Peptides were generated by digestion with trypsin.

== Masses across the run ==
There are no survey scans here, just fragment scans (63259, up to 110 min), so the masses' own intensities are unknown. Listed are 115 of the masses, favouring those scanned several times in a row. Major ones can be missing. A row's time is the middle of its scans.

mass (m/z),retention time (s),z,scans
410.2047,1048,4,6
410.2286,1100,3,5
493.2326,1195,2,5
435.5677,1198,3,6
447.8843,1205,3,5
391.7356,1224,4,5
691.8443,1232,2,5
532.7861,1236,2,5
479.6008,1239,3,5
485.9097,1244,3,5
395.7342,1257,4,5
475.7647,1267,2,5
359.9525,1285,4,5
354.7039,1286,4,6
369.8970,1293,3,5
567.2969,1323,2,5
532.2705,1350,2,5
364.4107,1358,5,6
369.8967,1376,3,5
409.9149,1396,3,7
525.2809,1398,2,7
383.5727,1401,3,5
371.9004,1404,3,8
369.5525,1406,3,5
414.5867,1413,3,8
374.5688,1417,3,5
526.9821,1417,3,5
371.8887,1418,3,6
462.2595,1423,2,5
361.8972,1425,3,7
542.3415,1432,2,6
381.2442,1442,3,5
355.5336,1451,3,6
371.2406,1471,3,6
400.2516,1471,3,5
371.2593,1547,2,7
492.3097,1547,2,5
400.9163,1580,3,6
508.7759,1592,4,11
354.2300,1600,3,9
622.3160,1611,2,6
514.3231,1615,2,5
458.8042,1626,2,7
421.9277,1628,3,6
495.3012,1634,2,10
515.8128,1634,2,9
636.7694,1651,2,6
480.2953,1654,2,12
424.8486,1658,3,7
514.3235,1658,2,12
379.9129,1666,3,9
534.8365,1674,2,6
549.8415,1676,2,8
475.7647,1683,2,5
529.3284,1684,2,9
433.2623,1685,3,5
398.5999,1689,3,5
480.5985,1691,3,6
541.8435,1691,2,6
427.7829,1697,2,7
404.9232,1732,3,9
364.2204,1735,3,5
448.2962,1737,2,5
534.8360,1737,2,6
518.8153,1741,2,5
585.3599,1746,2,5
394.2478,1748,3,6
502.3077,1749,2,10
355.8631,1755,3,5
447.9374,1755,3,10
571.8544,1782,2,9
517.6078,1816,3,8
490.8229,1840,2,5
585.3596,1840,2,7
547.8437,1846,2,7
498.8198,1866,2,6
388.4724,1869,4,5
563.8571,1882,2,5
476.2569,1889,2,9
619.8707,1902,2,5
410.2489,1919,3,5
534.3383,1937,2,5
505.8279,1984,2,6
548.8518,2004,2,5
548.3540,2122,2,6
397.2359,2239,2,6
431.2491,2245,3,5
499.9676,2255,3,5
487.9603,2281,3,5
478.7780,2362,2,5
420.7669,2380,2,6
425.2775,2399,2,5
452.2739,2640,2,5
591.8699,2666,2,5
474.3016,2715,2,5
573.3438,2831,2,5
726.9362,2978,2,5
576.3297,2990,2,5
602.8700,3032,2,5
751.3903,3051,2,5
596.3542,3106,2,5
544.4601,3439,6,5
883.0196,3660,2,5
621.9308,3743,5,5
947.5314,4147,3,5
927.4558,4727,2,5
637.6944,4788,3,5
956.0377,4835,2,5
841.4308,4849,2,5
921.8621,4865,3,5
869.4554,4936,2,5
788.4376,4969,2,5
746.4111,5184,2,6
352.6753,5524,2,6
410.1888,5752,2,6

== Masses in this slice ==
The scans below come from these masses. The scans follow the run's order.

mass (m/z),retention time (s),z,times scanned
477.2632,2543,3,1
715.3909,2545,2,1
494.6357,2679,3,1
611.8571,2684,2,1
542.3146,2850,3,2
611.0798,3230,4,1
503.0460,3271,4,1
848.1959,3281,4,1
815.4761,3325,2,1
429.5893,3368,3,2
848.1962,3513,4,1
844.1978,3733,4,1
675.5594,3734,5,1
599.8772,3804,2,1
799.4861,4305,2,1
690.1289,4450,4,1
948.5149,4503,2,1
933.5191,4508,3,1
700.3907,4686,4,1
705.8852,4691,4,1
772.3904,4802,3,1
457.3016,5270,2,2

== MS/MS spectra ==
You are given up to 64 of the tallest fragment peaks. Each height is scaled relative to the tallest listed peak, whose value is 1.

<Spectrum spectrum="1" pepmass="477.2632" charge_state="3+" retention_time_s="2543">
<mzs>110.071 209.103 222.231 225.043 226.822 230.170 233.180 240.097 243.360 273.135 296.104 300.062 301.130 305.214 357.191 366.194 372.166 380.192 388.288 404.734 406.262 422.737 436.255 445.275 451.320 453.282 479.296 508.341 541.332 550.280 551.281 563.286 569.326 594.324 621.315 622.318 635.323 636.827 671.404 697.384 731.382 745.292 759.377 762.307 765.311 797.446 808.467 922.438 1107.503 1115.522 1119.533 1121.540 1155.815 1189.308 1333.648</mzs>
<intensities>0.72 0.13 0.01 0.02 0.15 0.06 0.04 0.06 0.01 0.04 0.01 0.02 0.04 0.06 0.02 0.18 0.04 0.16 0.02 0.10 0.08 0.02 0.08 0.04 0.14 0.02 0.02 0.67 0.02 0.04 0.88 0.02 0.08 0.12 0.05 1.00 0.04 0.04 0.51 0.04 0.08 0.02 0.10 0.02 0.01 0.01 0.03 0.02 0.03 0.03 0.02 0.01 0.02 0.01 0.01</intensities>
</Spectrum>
Peak labels:
mz,ion
451.320,y_1 +K(+304.21)
508.341,y_2 +G
671.404,y_3 +Y
808.467,y_4 +H
404.734,y_4^2
436.255,b_1 +(+304.21)-M
551.281,b_2 +D
622.318,b_3 +A
759.377,b_4 +H
380.192,b_4^2
922.438,b_5 +Y
594.324,a_3
731.382,a_4
209.103,int(AH)
273.135,int(HY-CO)
301.130,int(HY)
372.166,int(AHY)
110.071,immonium H
305.214,intact tag
Peptide: (+304.21)-MDAHYGK(+304.21), probability 99%

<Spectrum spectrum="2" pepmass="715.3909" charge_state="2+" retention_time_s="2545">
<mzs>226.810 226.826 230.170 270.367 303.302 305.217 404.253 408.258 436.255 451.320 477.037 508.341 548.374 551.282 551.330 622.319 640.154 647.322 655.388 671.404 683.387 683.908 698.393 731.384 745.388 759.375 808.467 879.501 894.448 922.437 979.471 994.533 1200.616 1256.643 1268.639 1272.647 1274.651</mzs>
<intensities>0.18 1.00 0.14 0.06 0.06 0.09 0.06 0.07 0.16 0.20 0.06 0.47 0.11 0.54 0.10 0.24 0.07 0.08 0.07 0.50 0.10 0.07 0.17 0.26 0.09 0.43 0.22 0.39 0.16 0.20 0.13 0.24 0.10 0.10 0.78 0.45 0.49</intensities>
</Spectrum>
Same neutral mass as scan 1, at another charge and at about the same time. The peaks in common include that scan's b_2, b_3, b_4, b_5, y_1, y_2, y_3 and y_4.
Peak labels:
mz,ion
451.320,y_1 +K(+304.21)
508.341,y_2 +G
671.404,y_3 +Y
808.467,y_4 +H
879.501,y_5 +A
994.533,y_6 +D
436.255,b_1 +(+304.21)-M
551.282,b_2 +D
622.319,b_3 +A
759.375,b_4 +H
922.437,b_5 +Y
979.471,b_6 +G
408.258,a_1
731.384,a_4
894.448,a_5
305.217,intact tag
Peptide: (+304.21)-MDAHYGK(+304.21), probability 99%

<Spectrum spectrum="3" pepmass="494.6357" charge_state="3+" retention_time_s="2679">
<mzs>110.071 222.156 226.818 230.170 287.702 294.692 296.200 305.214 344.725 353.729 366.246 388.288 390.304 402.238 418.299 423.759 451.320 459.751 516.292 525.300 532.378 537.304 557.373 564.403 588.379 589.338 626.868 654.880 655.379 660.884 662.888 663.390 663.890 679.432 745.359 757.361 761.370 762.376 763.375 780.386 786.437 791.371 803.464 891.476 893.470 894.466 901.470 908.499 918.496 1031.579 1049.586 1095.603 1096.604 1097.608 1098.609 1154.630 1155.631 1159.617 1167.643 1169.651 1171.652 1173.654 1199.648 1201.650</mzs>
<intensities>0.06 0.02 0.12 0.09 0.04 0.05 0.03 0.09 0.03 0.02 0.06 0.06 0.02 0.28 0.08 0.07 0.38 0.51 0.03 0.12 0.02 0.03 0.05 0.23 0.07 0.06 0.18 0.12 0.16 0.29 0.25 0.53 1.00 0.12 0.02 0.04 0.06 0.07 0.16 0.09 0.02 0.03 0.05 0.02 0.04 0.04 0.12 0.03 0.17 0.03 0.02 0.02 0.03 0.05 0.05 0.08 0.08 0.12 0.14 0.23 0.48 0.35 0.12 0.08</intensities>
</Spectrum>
Peak labels:
mz,ion
451.320,y_1 +K(+304.21)
564.403,y_2 +I
679.432,y_3 +D
908.499,y_5 +ND
418.299,b_1 +(+304.21)-L
287.702,b_2^2 +R
344.725,b_3^2 +N
803.464,b_4 +D
402.238,b_4^2
918.496,b_5 +D
459.751,b_5^2
1031.579,b_6 +I
516.292,b_6^2
891.476,y_5-NH3
557.373,b_2-NH3
786.437,b_4-NH3
901.470,b_5-NH3
390.304,a_1
305.214,intact tag
Peptide: (+304.21)-LRNDDIK(+304.21), probability 99%

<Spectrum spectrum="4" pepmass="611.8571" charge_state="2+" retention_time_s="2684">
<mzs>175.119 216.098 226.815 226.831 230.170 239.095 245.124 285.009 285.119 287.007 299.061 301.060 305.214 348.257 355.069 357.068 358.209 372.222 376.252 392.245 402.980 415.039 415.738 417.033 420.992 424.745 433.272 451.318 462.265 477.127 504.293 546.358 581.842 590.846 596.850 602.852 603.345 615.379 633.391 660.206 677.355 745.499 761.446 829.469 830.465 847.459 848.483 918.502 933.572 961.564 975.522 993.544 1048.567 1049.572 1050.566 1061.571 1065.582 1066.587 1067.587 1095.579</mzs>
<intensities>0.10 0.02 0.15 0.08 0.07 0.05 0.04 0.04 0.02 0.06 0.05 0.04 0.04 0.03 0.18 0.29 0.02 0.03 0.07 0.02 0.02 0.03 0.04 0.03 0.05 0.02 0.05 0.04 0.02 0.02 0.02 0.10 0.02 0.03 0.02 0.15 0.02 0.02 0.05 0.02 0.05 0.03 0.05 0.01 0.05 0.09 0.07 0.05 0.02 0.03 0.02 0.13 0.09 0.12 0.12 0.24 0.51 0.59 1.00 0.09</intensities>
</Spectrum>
Peak labels:
mz,ion
175.119,y_1 +R
462.265,y_4 +SLS
677.355,y_6 +SQ
847.459,y_8 +GL
376.252,b_1 +(+304.21)-A
433.272,b_2 +G
546.358,b_3 +L
633.391,b_4 +S
761.446,b_5 +Q
848.483,b_6 +S
961.564,b_7 +L
245.124,y_2-NH3
358.209,y_3-NH3
615.379,b_4-H2O
830.465,b_6-H2O
348.257,a_1
933.572,a_7
602.852,parent-H2O^2
603.345,parent-NH3^2
305.214,intact tag
Peptide: (+304.21)-AGLSQSLSR, probability 99%

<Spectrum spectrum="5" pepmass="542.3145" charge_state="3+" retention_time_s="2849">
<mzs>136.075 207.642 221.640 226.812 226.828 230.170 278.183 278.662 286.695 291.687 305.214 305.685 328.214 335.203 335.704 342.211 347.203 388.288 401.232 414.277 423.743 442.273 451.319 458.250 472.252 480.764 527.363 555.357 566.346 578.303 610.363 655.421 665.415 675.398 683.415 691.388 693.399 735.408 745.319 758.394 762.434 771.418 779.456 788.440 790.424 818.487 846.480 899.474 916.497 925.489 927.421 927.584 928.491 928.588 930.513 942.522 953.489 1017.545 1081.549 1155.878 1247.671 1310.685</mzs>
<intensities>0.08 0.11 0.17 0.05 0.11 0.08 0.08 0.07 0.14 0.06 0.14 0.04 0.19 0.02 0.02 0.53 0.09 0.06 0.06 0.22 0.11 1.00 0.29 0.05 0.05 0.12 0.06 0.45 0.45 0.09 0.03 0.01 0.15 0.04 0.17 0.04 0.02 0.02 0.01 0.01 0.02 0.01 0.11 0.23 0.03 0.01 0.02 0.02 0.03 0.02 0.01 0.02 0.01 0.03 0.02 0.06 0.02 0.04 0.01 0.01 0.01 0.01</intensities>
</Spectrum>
Peak labels:
mz,ion
451.319,y_1 +K(+304.21)
566.346,y_2 +D
665.415,y_3 +V
779.456,y_4 +N
942.522,y_5 +Y
442.273,b_1 +(+304.21)-H
221.640,b_1^2
555.357,b_2 +L
278.183,b_2^2
683.415,b_3 +Q
342.211,b_3^2
846.480,b_4 +Y
423.743,b_4^2
480.764,b_5^2 +N
762.434,y_4-NH3
925.489,y_5-NH3
472.252,b_5-NH3^2
414.277,a_1
527.363,a_2
655.421,a_3
818.487,a_4
136.075,immonium Y
305.214,intact tag
Peptide: (+304.21)-HLQYNVDK(+304.21), probability 99%
Likely also present: (+304.21)-HPATQPLAGFQR [z=3] - y_5 578.303, b_3 610.363, y_6 691.388, y_7 788.440, y_8 916.497, y_9 1017.545

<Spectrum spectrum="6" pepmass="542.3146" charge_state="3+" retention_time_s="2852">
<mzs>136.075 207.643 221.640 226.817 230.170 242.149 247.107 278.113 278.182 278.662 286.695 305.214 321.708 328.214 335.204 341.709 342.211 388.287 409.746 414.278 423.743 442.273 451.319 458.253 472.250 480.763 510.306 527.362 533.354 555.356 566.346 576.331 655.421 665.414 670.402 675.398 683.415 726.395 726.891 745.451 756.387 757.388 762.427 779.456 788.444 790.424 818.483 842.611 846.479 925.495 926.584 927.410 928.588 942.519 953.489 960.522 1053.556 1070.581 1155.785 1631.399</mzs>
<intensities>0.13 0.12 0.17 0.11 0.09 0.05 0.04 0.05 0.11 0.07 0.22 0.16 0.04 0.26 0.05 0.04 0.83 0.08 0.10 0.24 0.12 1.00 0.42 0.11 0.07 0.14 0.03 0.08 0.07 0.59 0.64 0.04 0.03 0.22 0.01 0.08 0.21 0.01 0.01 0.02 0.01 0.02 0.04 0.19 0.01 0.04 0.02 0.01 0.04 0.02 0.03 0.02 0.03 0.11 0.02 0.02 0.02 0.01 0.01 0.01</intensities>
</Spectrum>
The same precursor as scan 5 and at about the same time. The peaks in common include that scan's b_4, b_4^2, b_5^2, y_1, y_2, y_3, y_4 and y_5.
Peak labels:
mz,ion
451.319,y_1 +K(+304.21)
566.346,y_2 +D
665.414,y_3 +V
779.456,y_4 +N
942.519,y_5 +Y
1070.581,y_6 +Q
442.273,b_1 +(+304.21)-H
221.640,b_1^2
555.356,b_2 +L
278.182,b_2^2
683.415,b_3 +Q
342.211,b_3^2
846.479,b_4 +Y
423.743,b_4^2
960.522,b_5 +N
480.763,b_5^2
762.427,y_4-NH3
925.495,y_5-NH3
1053.556,y_6-NH3
472.250,b_5-NH3^2
414.278,a_1
527.362,a_2
655.421,a_3
818.483,a_4
242.149,int(LQ)
278.113,int(YN)
136.075,immonium Y
305.214,intact tag
Peptide: (+304.21)-HLQYNVDK(+304.21), probability 99%

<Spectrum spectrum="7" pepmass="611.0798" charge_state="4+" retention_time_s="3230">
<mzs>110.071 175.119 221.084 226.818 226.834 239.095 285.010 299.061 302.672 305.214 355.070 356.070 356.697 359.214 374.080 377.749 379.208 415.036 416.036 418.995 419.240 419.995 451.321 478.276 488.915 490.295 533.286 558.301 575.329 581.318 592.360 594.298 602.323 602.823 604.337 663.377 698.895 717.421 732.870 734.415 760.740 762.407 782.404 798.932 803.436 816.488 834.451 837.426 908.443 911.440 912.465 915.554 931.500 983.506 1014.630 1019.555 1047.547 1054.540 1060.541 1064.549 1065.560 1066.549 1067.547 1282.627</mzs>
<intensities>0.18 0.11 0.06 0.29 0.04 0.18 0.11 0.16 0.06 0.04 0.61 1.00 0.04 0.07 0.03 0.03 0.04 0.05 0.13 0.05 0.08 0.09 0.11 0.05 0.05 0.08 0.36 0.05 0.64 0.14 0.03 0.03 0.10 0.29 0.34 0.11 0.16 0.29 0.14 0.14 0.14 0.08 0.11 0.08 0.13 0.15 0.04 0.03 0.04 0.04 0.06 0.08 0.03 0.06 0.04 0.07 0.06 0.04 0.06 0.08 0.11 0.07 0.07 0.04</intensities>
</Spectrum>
Peak labels:
mz,ion
175.119,y_1 +R
379.208,y_3 +GF
478.276,y_4 +V
575.329,y_5 +P
356.697,y_6^2 +H
912.465,y_8 +EA
983.506,y_9 +A
1054.540,y_10 +A
1282.627,y_13 +GGN
490.295,b_2 +(+304.21)-NA
604.337,b_3 +N
717.421,b_4 +L
558.301,y_5-NH3
110.071,immonium H
305.214,intact tag
Peptide: (+304.21)-NANLIVVMGGNAAEAHPVGFR, probability 95%

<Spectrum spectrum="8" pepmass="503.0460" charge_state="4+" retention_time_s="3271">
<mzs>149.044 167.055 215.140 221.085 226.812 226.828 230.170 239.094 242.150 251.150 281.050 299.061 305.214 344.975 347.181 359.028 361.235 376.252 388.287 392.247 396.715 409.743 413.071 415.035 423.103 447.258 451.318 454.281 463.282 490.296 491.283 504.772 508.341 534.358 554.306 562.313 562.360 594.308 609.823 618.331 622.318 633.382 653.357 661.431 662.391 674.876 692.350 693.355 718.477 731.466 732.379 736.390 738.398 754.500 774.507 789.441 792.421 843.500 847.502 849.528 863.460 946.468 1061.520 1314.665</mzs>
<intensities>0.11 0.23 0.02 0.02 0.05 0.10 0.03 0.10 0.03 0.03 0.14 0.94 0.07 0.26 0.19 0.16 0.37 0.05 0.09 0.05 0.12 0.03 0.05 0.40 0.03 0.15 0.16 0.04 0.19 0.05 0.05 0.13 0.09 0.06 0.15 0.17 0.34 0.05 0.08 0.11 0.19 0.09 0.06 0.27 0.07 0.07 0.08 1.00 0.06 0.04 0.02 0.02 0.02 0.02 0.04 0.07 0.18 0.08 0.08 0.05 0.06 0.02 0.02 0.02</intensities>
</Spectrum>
Peak labels:
mz,ion
451.318,y_1 +K(+304.21)
361.235,y_3^2 +NR
447.258,y_5^2 +GN(+0.98)
504.772,y_6^2 +D
554.306,y_7^2 +V
618.331,y_8^2 +Q
674.876,y_9^2 +I
392.247,b_1 +(+304.21)-S
463.282,b_2 +A
774.507,b_5 +VVI
609.823,y_8-NH3^2
534.358,a_3
305.214,intact tag
Peptide: (+304.21)-SAVVIQVDGN(+0.98)NRK(+304.21), probability 95%

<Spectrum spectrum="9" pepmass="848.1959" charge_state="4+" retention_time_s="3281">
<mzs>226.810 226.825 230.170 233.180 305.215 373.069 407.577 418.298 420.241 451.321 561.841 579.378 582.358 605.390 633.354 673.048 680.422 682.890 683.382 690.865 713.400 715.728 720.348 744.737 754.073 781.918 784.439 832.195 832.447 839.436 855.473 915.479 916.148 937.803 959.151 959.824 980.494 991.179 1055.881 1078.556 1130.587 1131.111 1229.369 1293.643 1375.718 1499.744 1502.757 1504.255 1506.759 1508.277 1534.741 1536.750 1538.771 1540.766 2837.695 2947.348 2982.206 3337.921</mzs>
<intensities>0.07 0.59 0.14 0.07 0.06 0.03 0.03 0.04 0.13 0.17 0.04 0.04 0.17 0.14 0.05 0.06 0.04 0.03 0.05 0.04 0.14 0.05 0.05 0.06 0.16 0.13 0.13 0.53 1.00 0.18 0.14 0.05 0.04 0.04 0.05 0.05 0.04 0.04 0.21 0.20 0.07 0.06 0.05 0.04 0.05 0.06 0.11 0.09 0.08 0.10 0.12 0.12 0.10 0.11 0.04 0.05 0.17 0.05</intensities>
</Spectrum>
Peak labels:
mz,ion
451.321,y_1 +K(+304.21)
582.358,y_2 +M
713.400,y_3 +M
784.439,y_4 +A
855.473,y_5 +A
420.241,b_1 +(+304.21)-D
633.354,b_4 +AAA
561.841,b_6^2 +GK(+304.21)
683.382,b_8^2 +NE
715.728,b_12^3
754.073,b_13^3 +D
980.494,b_19^3
832.195,parent-CH4SO^4
1130.587,parent^3
305.215,intact tag
832.447,parent-CH4SO^4 M+1
Peptide: (+304.21)-DAAAGK(+304.21)NEMSK(+304.21)EDM(+15.99)QAAMMK(+304.21), probability 50%; alternatively (+304.21)-DAAAGK(+304.21)NEM(+15.99)SK(+304.21)EDMQAAMMK(+304.21), probability 50%

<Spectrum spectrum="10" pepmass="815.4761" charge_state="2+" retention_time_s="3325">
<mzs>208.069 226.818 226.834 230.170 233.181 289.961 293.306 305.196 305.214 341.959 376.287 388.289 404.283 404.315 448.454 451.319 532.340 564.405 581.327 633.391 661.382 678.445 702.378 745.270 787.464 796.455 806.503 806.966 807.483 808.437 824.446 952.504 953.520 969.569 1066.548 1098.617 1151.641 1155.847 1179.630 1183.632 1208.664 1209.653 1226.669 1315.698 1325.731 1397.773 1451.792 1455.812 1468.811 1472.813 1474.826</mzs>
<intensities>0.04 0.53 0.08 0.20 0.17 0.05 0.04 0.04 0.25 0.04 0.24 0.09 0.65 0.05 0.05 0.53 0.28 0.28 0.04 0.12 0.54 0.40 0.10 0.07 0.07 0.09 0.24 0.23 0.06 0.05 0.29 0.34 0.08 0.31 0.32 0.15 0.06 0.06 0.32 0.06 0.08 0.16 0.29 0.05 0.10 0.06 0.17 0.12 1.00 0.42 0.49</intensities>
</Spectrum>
Peak labels:
mz,ion
451.319,y_1 +K(+304.21)
564.405,y_2 +L
678.445,y_3 +N
806.503,y_4 +Q
969.569,y_5 +Y
1098.617,y_6 +E
1226.669,y_7 +Q
404.283,b_1 +(+304.21)-V
532.340,b_2 +Q
661.382,b_3 +E
824.446,b_4 +Y
952.504,b_5 +Q
1066.548,b_6 +N
1179.630,b_7 +L
1208.664,y_7-H2O
376.287,a_1
633.391,a_3
796.455,a_4
1151.641,a_7
806.966,parent-NH3^2
305.214,intact tag
Peptide: (+304.21)-VQEYQNLK(+304.21), probability 99%

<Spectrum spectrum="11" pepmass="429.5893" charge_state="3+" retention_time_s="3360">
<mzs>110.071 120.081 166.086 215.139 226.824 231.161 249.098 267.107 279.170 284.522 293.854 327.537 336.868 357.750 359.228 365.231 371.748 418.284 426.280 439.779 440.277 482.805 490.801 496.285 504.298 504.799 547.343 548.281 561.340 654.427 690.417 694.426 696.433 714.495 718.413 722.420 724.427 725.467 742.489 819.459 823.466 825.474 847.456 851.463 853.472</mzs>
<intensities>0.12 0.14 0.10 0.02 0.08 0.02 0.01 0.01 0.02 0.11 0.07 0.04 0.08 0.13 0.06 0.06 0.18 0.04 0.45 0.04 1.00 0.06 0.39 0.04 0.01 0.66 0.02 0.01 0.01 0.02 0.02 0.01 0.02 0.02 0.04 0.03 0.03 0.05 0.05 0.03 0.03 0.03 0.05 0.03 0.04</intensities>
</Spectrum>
Peak labels:
mz,ion
166.086,y_1 +F
279.170,y_2 +I
231.161,b_1^2 +(+304.21)-R
742.489,b_4 +PLA
371.748,b_4^2
440.277,b_5^2 +H
504.799,b_6^2 +E
561.340,b_7^2 +I
654.427,b_3-NH3
725.467,b_4-NH3
496.285,b_6-NH3^2
714.495,a_4
249.098,int(HE-H2O)
267.107,int(HE)
548.281,int(PLAHE)
110.071,immonium H
120.081,immonium F
Peptide: (+304.21)-RPLAHEIF, probability 99%

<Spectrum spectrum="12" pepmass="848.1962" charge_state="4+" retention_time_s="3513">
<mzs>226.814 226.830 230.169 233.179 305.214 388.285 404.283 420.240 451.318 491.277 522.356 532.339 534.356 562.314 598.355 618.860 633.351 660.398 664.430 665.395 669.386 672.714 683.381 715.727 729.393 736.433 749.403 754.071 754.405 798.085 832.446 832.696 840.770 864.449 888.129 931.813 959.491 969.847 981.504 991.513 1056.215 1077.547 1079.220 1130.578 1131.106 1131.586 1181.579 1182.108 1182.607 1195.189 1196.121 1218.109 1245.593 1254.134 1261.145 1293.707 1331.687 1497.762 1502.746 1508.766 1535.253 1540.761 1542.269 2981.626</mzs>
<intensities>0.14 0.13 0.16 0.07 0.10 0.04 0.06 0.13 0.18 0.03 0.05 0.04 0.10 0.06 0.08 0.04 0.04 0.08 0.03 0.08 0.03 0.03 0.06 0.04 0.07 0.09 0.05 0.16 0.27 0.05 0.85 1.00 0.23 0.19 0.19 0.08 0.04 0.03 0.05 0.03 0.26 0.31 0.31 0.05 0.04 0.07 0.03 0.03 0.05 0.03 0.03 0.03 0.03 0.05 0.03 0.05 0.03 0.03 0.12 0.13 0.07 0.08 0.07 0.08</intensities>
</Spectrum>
Peak labels:
mz,ion
451.318,y_1 +K(+304.21)
598.355,y_2 +M(+15.99)
729.393,y_3 +M
1245.593,y_8
420.240,b_1 +(+304.21)-D
491.277,b_2 +A
562.314,b_3 +A
633.351,b_4 +A
618.860,b_7^2 +GK(+304.21)N
683.381,b_8^2 +E
672.714,b_11^3 +MSK(+304.21)
715.727,b_12^3 +E
754.071,b_13^3 +D
1196.121,b_14^2 +M
534.356,y_2-CH4SO
665.395,y_3-CH4SO
736.433,y_4-CH4SO
305.214,intact tag
754.405,b_13^3 M+1
Peptide: (+304.21)-DAAAGK(+304.21)NEMSK(+304.21)EDMQAAMM(+15.99)K(+304.21), probability 95%

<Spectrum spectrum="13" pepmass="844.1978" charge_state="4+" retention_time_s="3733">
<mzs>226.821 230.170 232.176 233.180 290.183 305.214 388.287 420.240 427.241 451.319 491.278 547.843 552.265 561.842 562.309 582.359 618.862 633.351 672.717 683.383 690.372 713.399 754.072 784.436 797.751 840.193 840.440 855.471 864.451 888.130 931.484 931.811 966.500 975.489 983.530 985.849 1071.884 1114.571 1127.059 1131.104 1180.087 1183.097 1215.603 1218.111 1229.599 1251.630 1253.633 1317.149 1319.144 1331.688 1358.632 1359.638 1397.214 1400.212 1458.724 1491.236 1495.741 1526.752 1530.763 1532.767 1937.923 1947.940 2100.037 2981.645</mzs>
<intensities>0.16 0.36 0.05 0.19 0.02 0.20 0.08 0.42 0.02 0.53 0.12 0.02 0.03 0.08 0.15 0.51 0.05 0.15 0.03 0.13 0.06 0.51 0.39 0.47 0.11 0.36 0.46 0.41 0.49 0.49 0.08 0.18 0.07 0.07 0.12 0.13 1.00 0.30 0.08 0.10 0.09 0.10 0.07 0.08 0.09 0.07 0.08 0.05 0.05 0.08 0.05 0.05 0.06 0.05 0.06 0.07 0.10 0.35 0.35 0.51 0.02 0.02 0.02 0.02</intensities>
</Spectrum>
Against scan 12, this peptide measures about 15.99 Da lighter. The peaks in common include that scan's b_2, b_3, b_4, b_7^2, b_8^2, b_11^3, b_13^3 and y_1. Moved by the same mass: that scan's y_2 to 582.359, y_3 to 713.399, y_8 to 1229.599.
Peak labels:
mz,ion
451.319,y_1 +K(+304.21)
582.359,y_2 +M
713.399,y_3 +M
784.436,y_4 +A
855.471,y_5 +A
983.530,y_6 +Q
1114.571,y_7 +M
1229.599,y_8 +D
1358.632,y_9 +E
420.240,b_1 +(+304.21)-D
491.278,b_2 +A
562.309,b_3 +A
633.351,b_4 +A
690.372,b_5 +G
561.842,b_6^2 +K(+304.21)
618.862,b_7^2 +N
683.383,b_8^2 +E
672.717,b_11^3 +MSK(+304.21)
754.072,b_13^3 +ED
797.751,b_14^3 +M
840.440,b_15^3 +Q
931.484,b_18^3 +AAM
966.500,y_6-NH3
1251.630,b_15-NH3^2
305.214,intact tag
931.811,b_18^3 M+1
1359.638,y_9 M+1
Peptide: (+304.21)-DAAAGK(+304.21)NEMSK(+304.21)EDMQAAMMK(+304.21), probability 99%

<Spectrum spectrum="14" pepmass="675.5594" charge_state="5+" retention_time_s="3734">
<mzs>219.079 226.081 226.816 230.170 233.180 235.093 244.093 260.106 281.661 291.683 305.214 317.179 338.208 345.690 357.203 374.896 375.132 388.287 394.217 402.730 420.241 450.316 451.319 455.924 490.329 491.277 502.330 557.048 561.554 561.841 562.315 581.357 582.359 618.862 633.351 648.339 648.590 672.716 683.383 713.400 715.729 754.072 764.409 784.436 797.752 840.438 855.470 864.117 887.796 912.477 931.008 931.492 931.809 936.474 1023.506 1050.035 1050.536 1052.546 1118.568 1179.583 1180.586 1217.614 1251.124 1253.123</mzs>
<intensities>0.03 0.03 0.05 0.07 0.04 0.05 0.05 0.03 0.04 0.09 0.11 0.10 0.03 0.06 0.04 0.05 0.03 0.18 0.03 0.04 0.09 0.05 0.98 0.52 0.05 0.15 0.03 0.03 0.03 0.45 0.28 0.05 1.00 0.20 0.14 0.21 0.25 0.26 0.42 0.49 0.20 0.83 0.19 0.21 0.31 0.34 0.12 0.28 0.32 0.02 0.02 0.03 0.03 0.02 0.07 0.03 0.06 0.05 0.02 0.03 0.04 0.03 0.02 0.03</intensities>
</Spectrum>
The same neutral mass as scan 13, in a different charge state and at about the same time. Recurring here: scan 13's b_13^3, b_14^3, b_15^3, y_1, y_2, y_3, y_4 and y_5.
Peak labels:
mz,ion
451.319,y_1 +K(+304.21)
582.359,y_2 +M
291.683,y_2^2
713.400,y_3 +M
357.203,y_3^2
784.436,y_4 +A
855.470,y_5 +A
420.241,b_1 +(+304.21)-D
491.277,b_2 +A
562.315,b_3 +A
633.351,b_4 +A
561.841,b_6^2 +GK(+304.21)
618.862,b_7^2 +N
683.383,b_8^2 +E
672.716,b_11^3 +MSK(+304.21)
715.729,b_12^3 +E
754.072,b_13^3 +D
797.752,b_14^3 +M
840.438,b_15^3 +Q
864.117,b_16^3 +A
887.796,b_17^3 +A
219.079,int(MS)
226.081,int(NE-H2O)
244.093,int(NE)
260.106,int(MQ)
375.132,int(NEM)
490.329,int(GK(+304.21))
764.409,int(SK(+304.21)ED)
305.214,intact tag
Peptide: (+304.21)-DAAAGK(+304.21)NEMSK(+304.21)EDMQAAMMK(+304.21), probability 99%

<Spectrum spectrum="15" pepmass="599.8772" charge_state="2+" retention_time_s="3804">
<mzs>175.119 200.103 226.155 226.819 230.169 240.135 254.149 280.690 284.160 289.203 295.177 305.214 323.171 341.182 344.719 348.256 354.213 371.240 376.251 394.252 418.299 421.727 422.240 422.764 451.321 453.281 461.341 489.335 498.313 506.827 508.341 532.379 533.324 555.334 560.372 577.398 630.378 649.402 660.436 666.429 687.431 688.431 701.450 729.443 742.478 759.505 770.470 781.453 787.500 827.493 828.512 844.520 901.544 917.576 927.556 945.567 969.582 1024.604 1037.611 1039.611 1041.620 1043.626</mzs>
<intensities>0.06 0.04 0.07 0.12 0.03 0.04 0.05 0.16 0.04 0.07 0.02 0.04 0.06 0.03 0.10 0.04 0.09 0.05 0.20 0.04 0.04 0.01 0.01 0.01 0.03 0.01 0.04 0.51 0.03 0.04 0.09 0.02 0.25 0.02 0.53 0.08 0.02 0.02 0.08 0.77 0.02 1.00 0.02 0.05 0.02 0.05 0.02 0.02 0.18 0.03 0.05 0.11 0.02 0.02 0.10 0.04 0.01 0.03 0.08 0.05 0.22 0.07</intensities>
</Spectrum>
Peak labels:
mz,ion
175.119,y_1 +R
371.240,y_3 +PV
666.429,y_6 +PVV
781.453,y_7 +D
418.299,b_1 +(+304.21)-L
533.324,b_2 +D
630.378,b_3 +P
729.443,b_4 +V
828.512,b_5 +V
354.213,y_3-NH3
453.281,y_4-NH3
649.402,y_6-NH3
701.450,a_4
305.214,intact tag
Peptide: (+304.21)-LDPVVPVR, probability 99%

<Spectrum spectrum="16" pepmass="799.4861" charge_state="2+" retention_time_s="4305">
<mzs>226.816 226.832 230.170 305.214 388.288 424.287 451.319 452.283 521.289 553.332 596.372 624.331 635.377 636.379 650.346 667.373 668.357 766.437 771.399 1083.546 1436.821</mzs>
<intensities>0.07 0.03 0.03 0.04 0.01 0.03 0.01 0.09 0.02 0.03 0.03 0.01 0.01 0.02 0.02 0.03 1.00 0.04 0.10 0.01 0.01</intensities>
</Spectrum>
Peak labels:
mz,ion
451.319,y_1 +K(+304.21)
521.289,b_2 +(+304.21)-TD
305.214,intact tag
Peptide: (+304.21)-TDVISVDLK(+304.21), probability 45%; alternatively another sequence or form, probability 55%

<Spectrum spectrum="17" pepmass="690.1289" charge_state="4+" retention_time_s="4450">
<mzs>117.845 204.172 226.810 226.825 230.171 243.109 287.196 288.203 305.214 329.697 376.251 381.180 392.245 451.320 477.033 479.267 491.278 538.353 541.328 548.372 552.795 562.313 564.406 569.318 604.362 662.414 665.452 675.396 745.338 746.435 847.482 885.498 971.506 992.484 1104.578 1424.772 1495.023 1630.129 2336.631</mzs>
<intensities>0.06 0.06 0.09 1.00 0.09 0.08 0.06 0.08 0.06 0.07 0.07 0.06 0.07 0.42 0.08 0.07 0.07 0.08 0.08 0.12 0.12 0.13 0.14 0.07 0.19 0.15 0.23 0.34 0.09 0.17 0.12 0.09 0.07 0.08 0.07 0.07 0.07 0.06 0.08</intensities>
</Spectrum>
Peak labels:
mz,ion
451.320,y_1 +K(+304.21)
564.406,y_2 +L
665.452,y_3 +T
376.251,b_1 +(+304.21)-A
562.313,b_3 +EG
675.396,b_4 +L
746.435,b_5 +A
847.482,b_6 +T
1104.578,b_8 +QE
305.214,intact tag
Peptide: (+304.21)-AEGLATQEALNQSGVSTMTLK(+304.21), probability 90%

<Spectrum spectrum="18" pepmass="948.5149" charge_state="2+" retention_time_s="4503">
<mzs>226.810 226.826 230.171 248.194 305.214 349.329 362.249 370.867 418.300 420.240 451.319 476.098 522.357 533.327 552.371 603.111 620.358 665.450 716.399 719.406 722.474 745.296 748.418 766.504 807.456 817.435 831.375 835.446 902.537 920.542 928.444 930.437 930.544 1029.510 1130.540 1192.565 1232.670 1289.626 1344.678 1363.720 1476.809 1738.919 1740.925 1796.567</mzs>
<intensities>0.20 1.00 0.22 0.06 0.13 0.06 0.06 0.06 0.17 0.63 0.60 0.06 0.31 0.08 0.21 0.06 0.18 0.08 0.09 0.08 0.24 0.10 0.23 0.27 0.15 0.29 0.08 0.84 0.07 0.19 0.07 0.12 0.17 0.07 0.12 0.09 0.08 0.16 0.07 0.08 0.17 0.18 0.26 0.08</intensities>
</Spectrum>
Peak labels:
mz,ion
451.319,y_1 +K(+304.21)
552.371,y_2 +T
665.450,y_3 +L
766.504,y_4 +T
1232.670,y_8
1363.720,y_9 +M
1476.809,y_10 +L
420.240,b_1 +(+304.21)-N(+0.98)
533.327,b_2 +L
1130.540,b_7
1344.678,b_9 +TL
305.214,intact tag
Peptide: (+304.21)-N(+0.98)LMTSYDTLTK(+304.21), probability 99%

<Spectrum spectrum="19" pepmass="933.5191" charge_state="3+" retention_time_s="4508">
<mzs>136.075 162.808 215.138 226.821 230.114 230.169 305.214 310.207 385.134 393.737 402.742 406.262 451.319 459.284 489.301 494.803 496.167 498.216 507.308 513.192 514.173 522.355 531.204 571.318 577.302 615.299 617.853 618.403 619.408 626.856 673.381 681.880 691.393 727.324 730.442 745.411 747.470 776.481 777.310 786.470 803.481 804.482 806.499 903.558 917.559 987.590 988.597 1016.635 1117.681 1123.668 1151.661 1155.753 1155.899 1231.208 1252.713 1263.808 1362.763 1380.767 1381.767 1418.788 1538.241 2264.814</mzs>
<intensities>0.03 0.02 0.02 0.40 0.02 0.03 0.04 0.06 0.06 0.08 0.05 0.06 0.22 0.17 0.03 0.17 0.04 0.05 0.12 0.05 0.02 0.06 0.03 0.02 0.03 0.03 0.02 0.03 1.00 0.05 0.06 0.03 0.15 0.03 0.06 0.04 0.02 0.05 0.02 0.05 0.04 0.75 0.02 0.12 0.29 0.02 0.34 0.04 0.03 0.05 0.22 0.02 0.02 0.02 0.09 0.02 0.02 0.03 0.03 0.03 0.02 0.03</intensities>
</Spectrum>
Peak labels:
mz,ion
451.319,y_1 +K(+304.21)
522.355,y_2 +A
619.408,y_3 +P
310.207,y_3^2
747.470,y_4 +Q
903.558,y_6 +VG
1016.635,y_7 +L
1117.681,y_8 +T
1418.788,y_11 +DGE
406.262,b_1 +(+304.21)-T
507.308,b_2 +T
691.393,b_4 +PS
804.482,b_5 +I
917.559,b_6 +I
988.597,b_7 +A
1151.661,b_8 +Y
1252.713,b_9 +T
1380.767,b_10 +Q
730.442,y_4-NH3
489.301,b_2-H2O
673.381,b_4-H2O
786.470,b_5-H2O
1362.763,b_10-H2O
776.481,a_5
1123.668,a_8
215.138,int(TL)
230.114,int(TQ)
136.075,immonium Y
305.214,intact tag
1381.767,b_10 M+1
Peptide: (+304.21)-TTPSIIAYTQDGETLVGQPAK(+304.21), probability 95%

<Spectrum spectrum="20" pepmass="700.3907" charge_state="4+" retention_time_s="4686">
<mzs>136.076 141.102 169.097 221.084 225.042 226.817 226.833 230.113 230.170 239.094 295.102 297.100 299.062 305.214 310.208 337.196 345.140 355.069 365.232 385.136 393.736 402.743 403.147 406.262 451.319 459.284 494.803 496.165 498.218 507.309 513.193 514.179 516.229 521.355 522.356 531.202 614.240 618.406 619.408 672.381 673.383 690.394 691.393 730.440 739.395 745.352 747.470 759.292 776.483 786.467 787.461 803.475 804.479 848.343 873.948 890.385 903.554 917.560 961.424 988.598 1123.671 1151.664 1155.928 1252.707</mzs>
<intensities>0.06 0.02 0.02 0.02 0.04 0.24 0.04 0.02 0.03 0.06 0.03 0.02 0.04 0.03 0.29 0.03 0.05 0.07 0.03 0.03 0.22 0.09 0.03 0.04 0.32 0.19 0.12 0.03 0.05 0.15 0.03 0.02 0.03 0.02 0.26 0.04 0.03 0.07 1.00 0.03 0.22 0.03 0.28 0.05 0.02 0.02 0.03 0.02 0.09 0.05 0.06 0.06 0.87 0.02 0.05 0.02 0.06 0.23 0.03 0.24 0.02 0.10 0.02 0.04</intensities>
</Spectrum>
The same neutral mass as scan 19, at another charge, but 3 min later. Shared peaks include that scan's b_8, b_9, y_1, y_2, y_3, y_3^2, y_4 and y_6.
Peak labels:
mz,ion
451.319,y_1 +K(+304.21)
522.356,y_2 +A
619.408,y_3 +P
310.208,y_3^2
747.470,y_4 +Q
903.554,y_6 +VG
406.262,b_1 +(+304.21)-T
507.309,b_2 +T
691.393,b_4 +PS
804.479,b_5 +I
917.560,b_6 +I
988.598,b_7 +A
1151.664,b_8 +Y
1252.707,b_9 +T
730.440,y_4-NH3
787.461,y_5-NH3
673.383,b_4-H2O
786.467,b_5-H2O
776.483,a_5
1123.671,a_8
141.102,int(PA-CO)
169.097,int(PA)
230.113,int(TQ)
345.140,int(TQD)
403.147,int(DGET)
136.076,immonium Y
305.214,intact tag
Peptide: (+304.21)-TTPSIIAYTQDGETLVGQPAK(+304.21), probability 90%; alternatively (+304.21)-TTPSIIAYTQDGETLGVQPAK(+304.21), probability 5%

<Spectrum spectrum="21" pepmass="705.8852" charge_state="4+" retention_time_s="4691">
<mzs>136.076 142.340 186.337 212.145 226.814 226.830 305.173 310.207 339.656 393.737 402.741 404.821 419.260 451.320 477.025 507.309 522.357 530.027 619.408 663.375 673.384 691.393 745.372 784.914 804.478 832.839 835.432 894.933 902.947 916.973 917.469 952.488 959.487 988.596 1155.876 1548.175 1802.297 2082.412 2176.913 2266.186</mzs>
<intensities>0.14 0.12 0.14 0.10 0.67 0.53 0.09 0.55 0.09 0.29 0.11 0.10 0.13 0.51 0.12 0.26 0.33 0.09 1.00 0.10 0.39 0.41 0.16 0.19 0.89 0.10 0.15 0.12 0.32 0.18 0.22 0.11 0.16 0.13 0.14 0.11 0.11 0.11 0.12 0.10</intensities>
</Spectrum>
Relative to scan 19, the neutral mass is about 21.98 Da heavier. Shared peaks include scan 19's b_2, b_4, b_5, b_7, y_1, y_2, y_3 and y_3^2.
Peak labels:
mz,ion
451.320,y_1 +K(+304.21)
522.357,y_2 +A
619.408,y_3 +P
310.207,y_3^2
663.375,y_10^2
784.914,y_12^2 +QD
835.432,y_13^2 +T
916.973,y_14^2 +Y
952.488,y_15^2 +A
507.309,b_2 +(+304.21)-TT
691.393,b_4 +PS
804.478,b_5 +I
988.596,b_7 +IA
673.384,b_4-H2O
136.076,immonium Y
917.469,y_14^2 M+1
Peptide: (+304.21)-TTPSIIAYTQDGETLVGQPAK(+304.21) plus a sodium ion in place of a proton (+21.982 Da), site not determined, probability 90%

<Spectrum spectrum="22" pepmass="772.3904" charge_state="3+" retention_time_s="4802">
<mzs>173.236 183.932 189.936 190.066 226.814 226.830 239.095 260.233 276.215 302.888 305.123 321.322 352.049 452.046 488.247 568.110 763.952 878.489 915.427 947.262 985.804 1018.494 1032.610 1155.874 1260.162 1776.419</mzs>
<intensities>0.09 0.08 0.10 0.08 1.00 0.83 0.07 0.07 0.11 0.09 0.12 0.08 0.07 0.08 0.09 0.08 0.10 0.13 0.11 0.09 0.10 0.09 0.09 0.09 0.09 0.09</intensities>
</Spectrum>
Peak labels: no ion series assigned
Peptide: no peptide assigned

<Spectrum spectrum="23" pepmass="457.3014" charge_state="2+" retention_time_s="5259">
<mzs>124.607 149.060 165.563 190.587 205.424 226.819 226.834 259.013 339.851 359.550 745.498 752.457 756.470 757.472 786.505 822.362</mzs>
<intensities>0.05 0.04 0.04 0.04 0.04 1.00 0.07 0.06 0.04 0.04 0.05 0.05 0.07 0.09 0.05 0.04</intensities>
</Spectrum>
Peak labels: no ion series assigned
Peptide: no confident match

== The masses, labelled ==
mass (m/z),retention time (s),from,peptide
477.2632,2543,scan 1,(+304.21)-MDAHYGK(+304.21)
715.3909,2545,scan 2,(+304.21)-MDAHYGK(+304.21)
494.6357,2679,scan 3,(+304.21)-LRNDDIK(+304.21)
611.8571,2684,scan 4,(+304.21)-AGLSQSLSR
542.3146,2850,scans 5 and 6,(+304.21)-HLQYNVDK(+304.21)
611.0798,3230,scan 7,(+304.21)-NANLIVVMGGNAAEAHPVGFR
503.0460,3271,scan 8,(+304.21)-SAVVIQVDGN(+0.98)NRK(+304.21)
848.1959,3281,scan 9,(+304.21)-DAAAGK(+304.21)NEMSK(+304.21)EDM(+15.99)QAAMMK(+304.21) (site uncertain)
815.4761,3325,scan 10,(+304.21)-VQEYQNLK(+304.21)
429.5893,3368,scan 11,(+304.21)-RPLAHEIF
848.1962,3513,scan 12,(+304.21)-DAAAGK(+304.21)NEMSK(+304.21)EDMQAAMM(+15.99)K(+304.21)
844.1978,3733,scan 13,(+304.21)-DAAAGK(+304.21)NEMSK(+304.21)EDMQAAMMK(+304.21)
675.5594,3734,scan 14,(+304.21)-DAAAGK(+304.21)NEMSK(+304.21)EDMQAAMMK(+304.21)
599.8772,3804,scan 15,(+304.21)-LDPVVPVR
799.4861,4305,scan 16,(+304.21)-TDVISVDLK(+304.21) (only a guess)
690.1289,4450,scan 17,(+304.21)-AEGLATQEALNQSGVSTMTLK(+304.21)
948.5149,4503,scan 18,(+304.21)-N(+0.98)LMTSYDTLTK(+304.21)
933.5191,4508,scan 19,(+304.21)-TTPSIIAYTQDGETLVGQPAK(+304.21)
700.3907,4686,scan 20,(+304.21)-TTPSIIAYTQDGETLVGQPAK(+304.21)
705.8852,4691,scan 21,"(+304.21)-TTPSIIAYTQDGETLVGQPAK(+304.21) and a sodium ion in place of a proton (+21.982 Da), position not fixed by the fragments"
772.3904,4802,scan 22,not assigned
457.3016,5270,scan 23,not assigned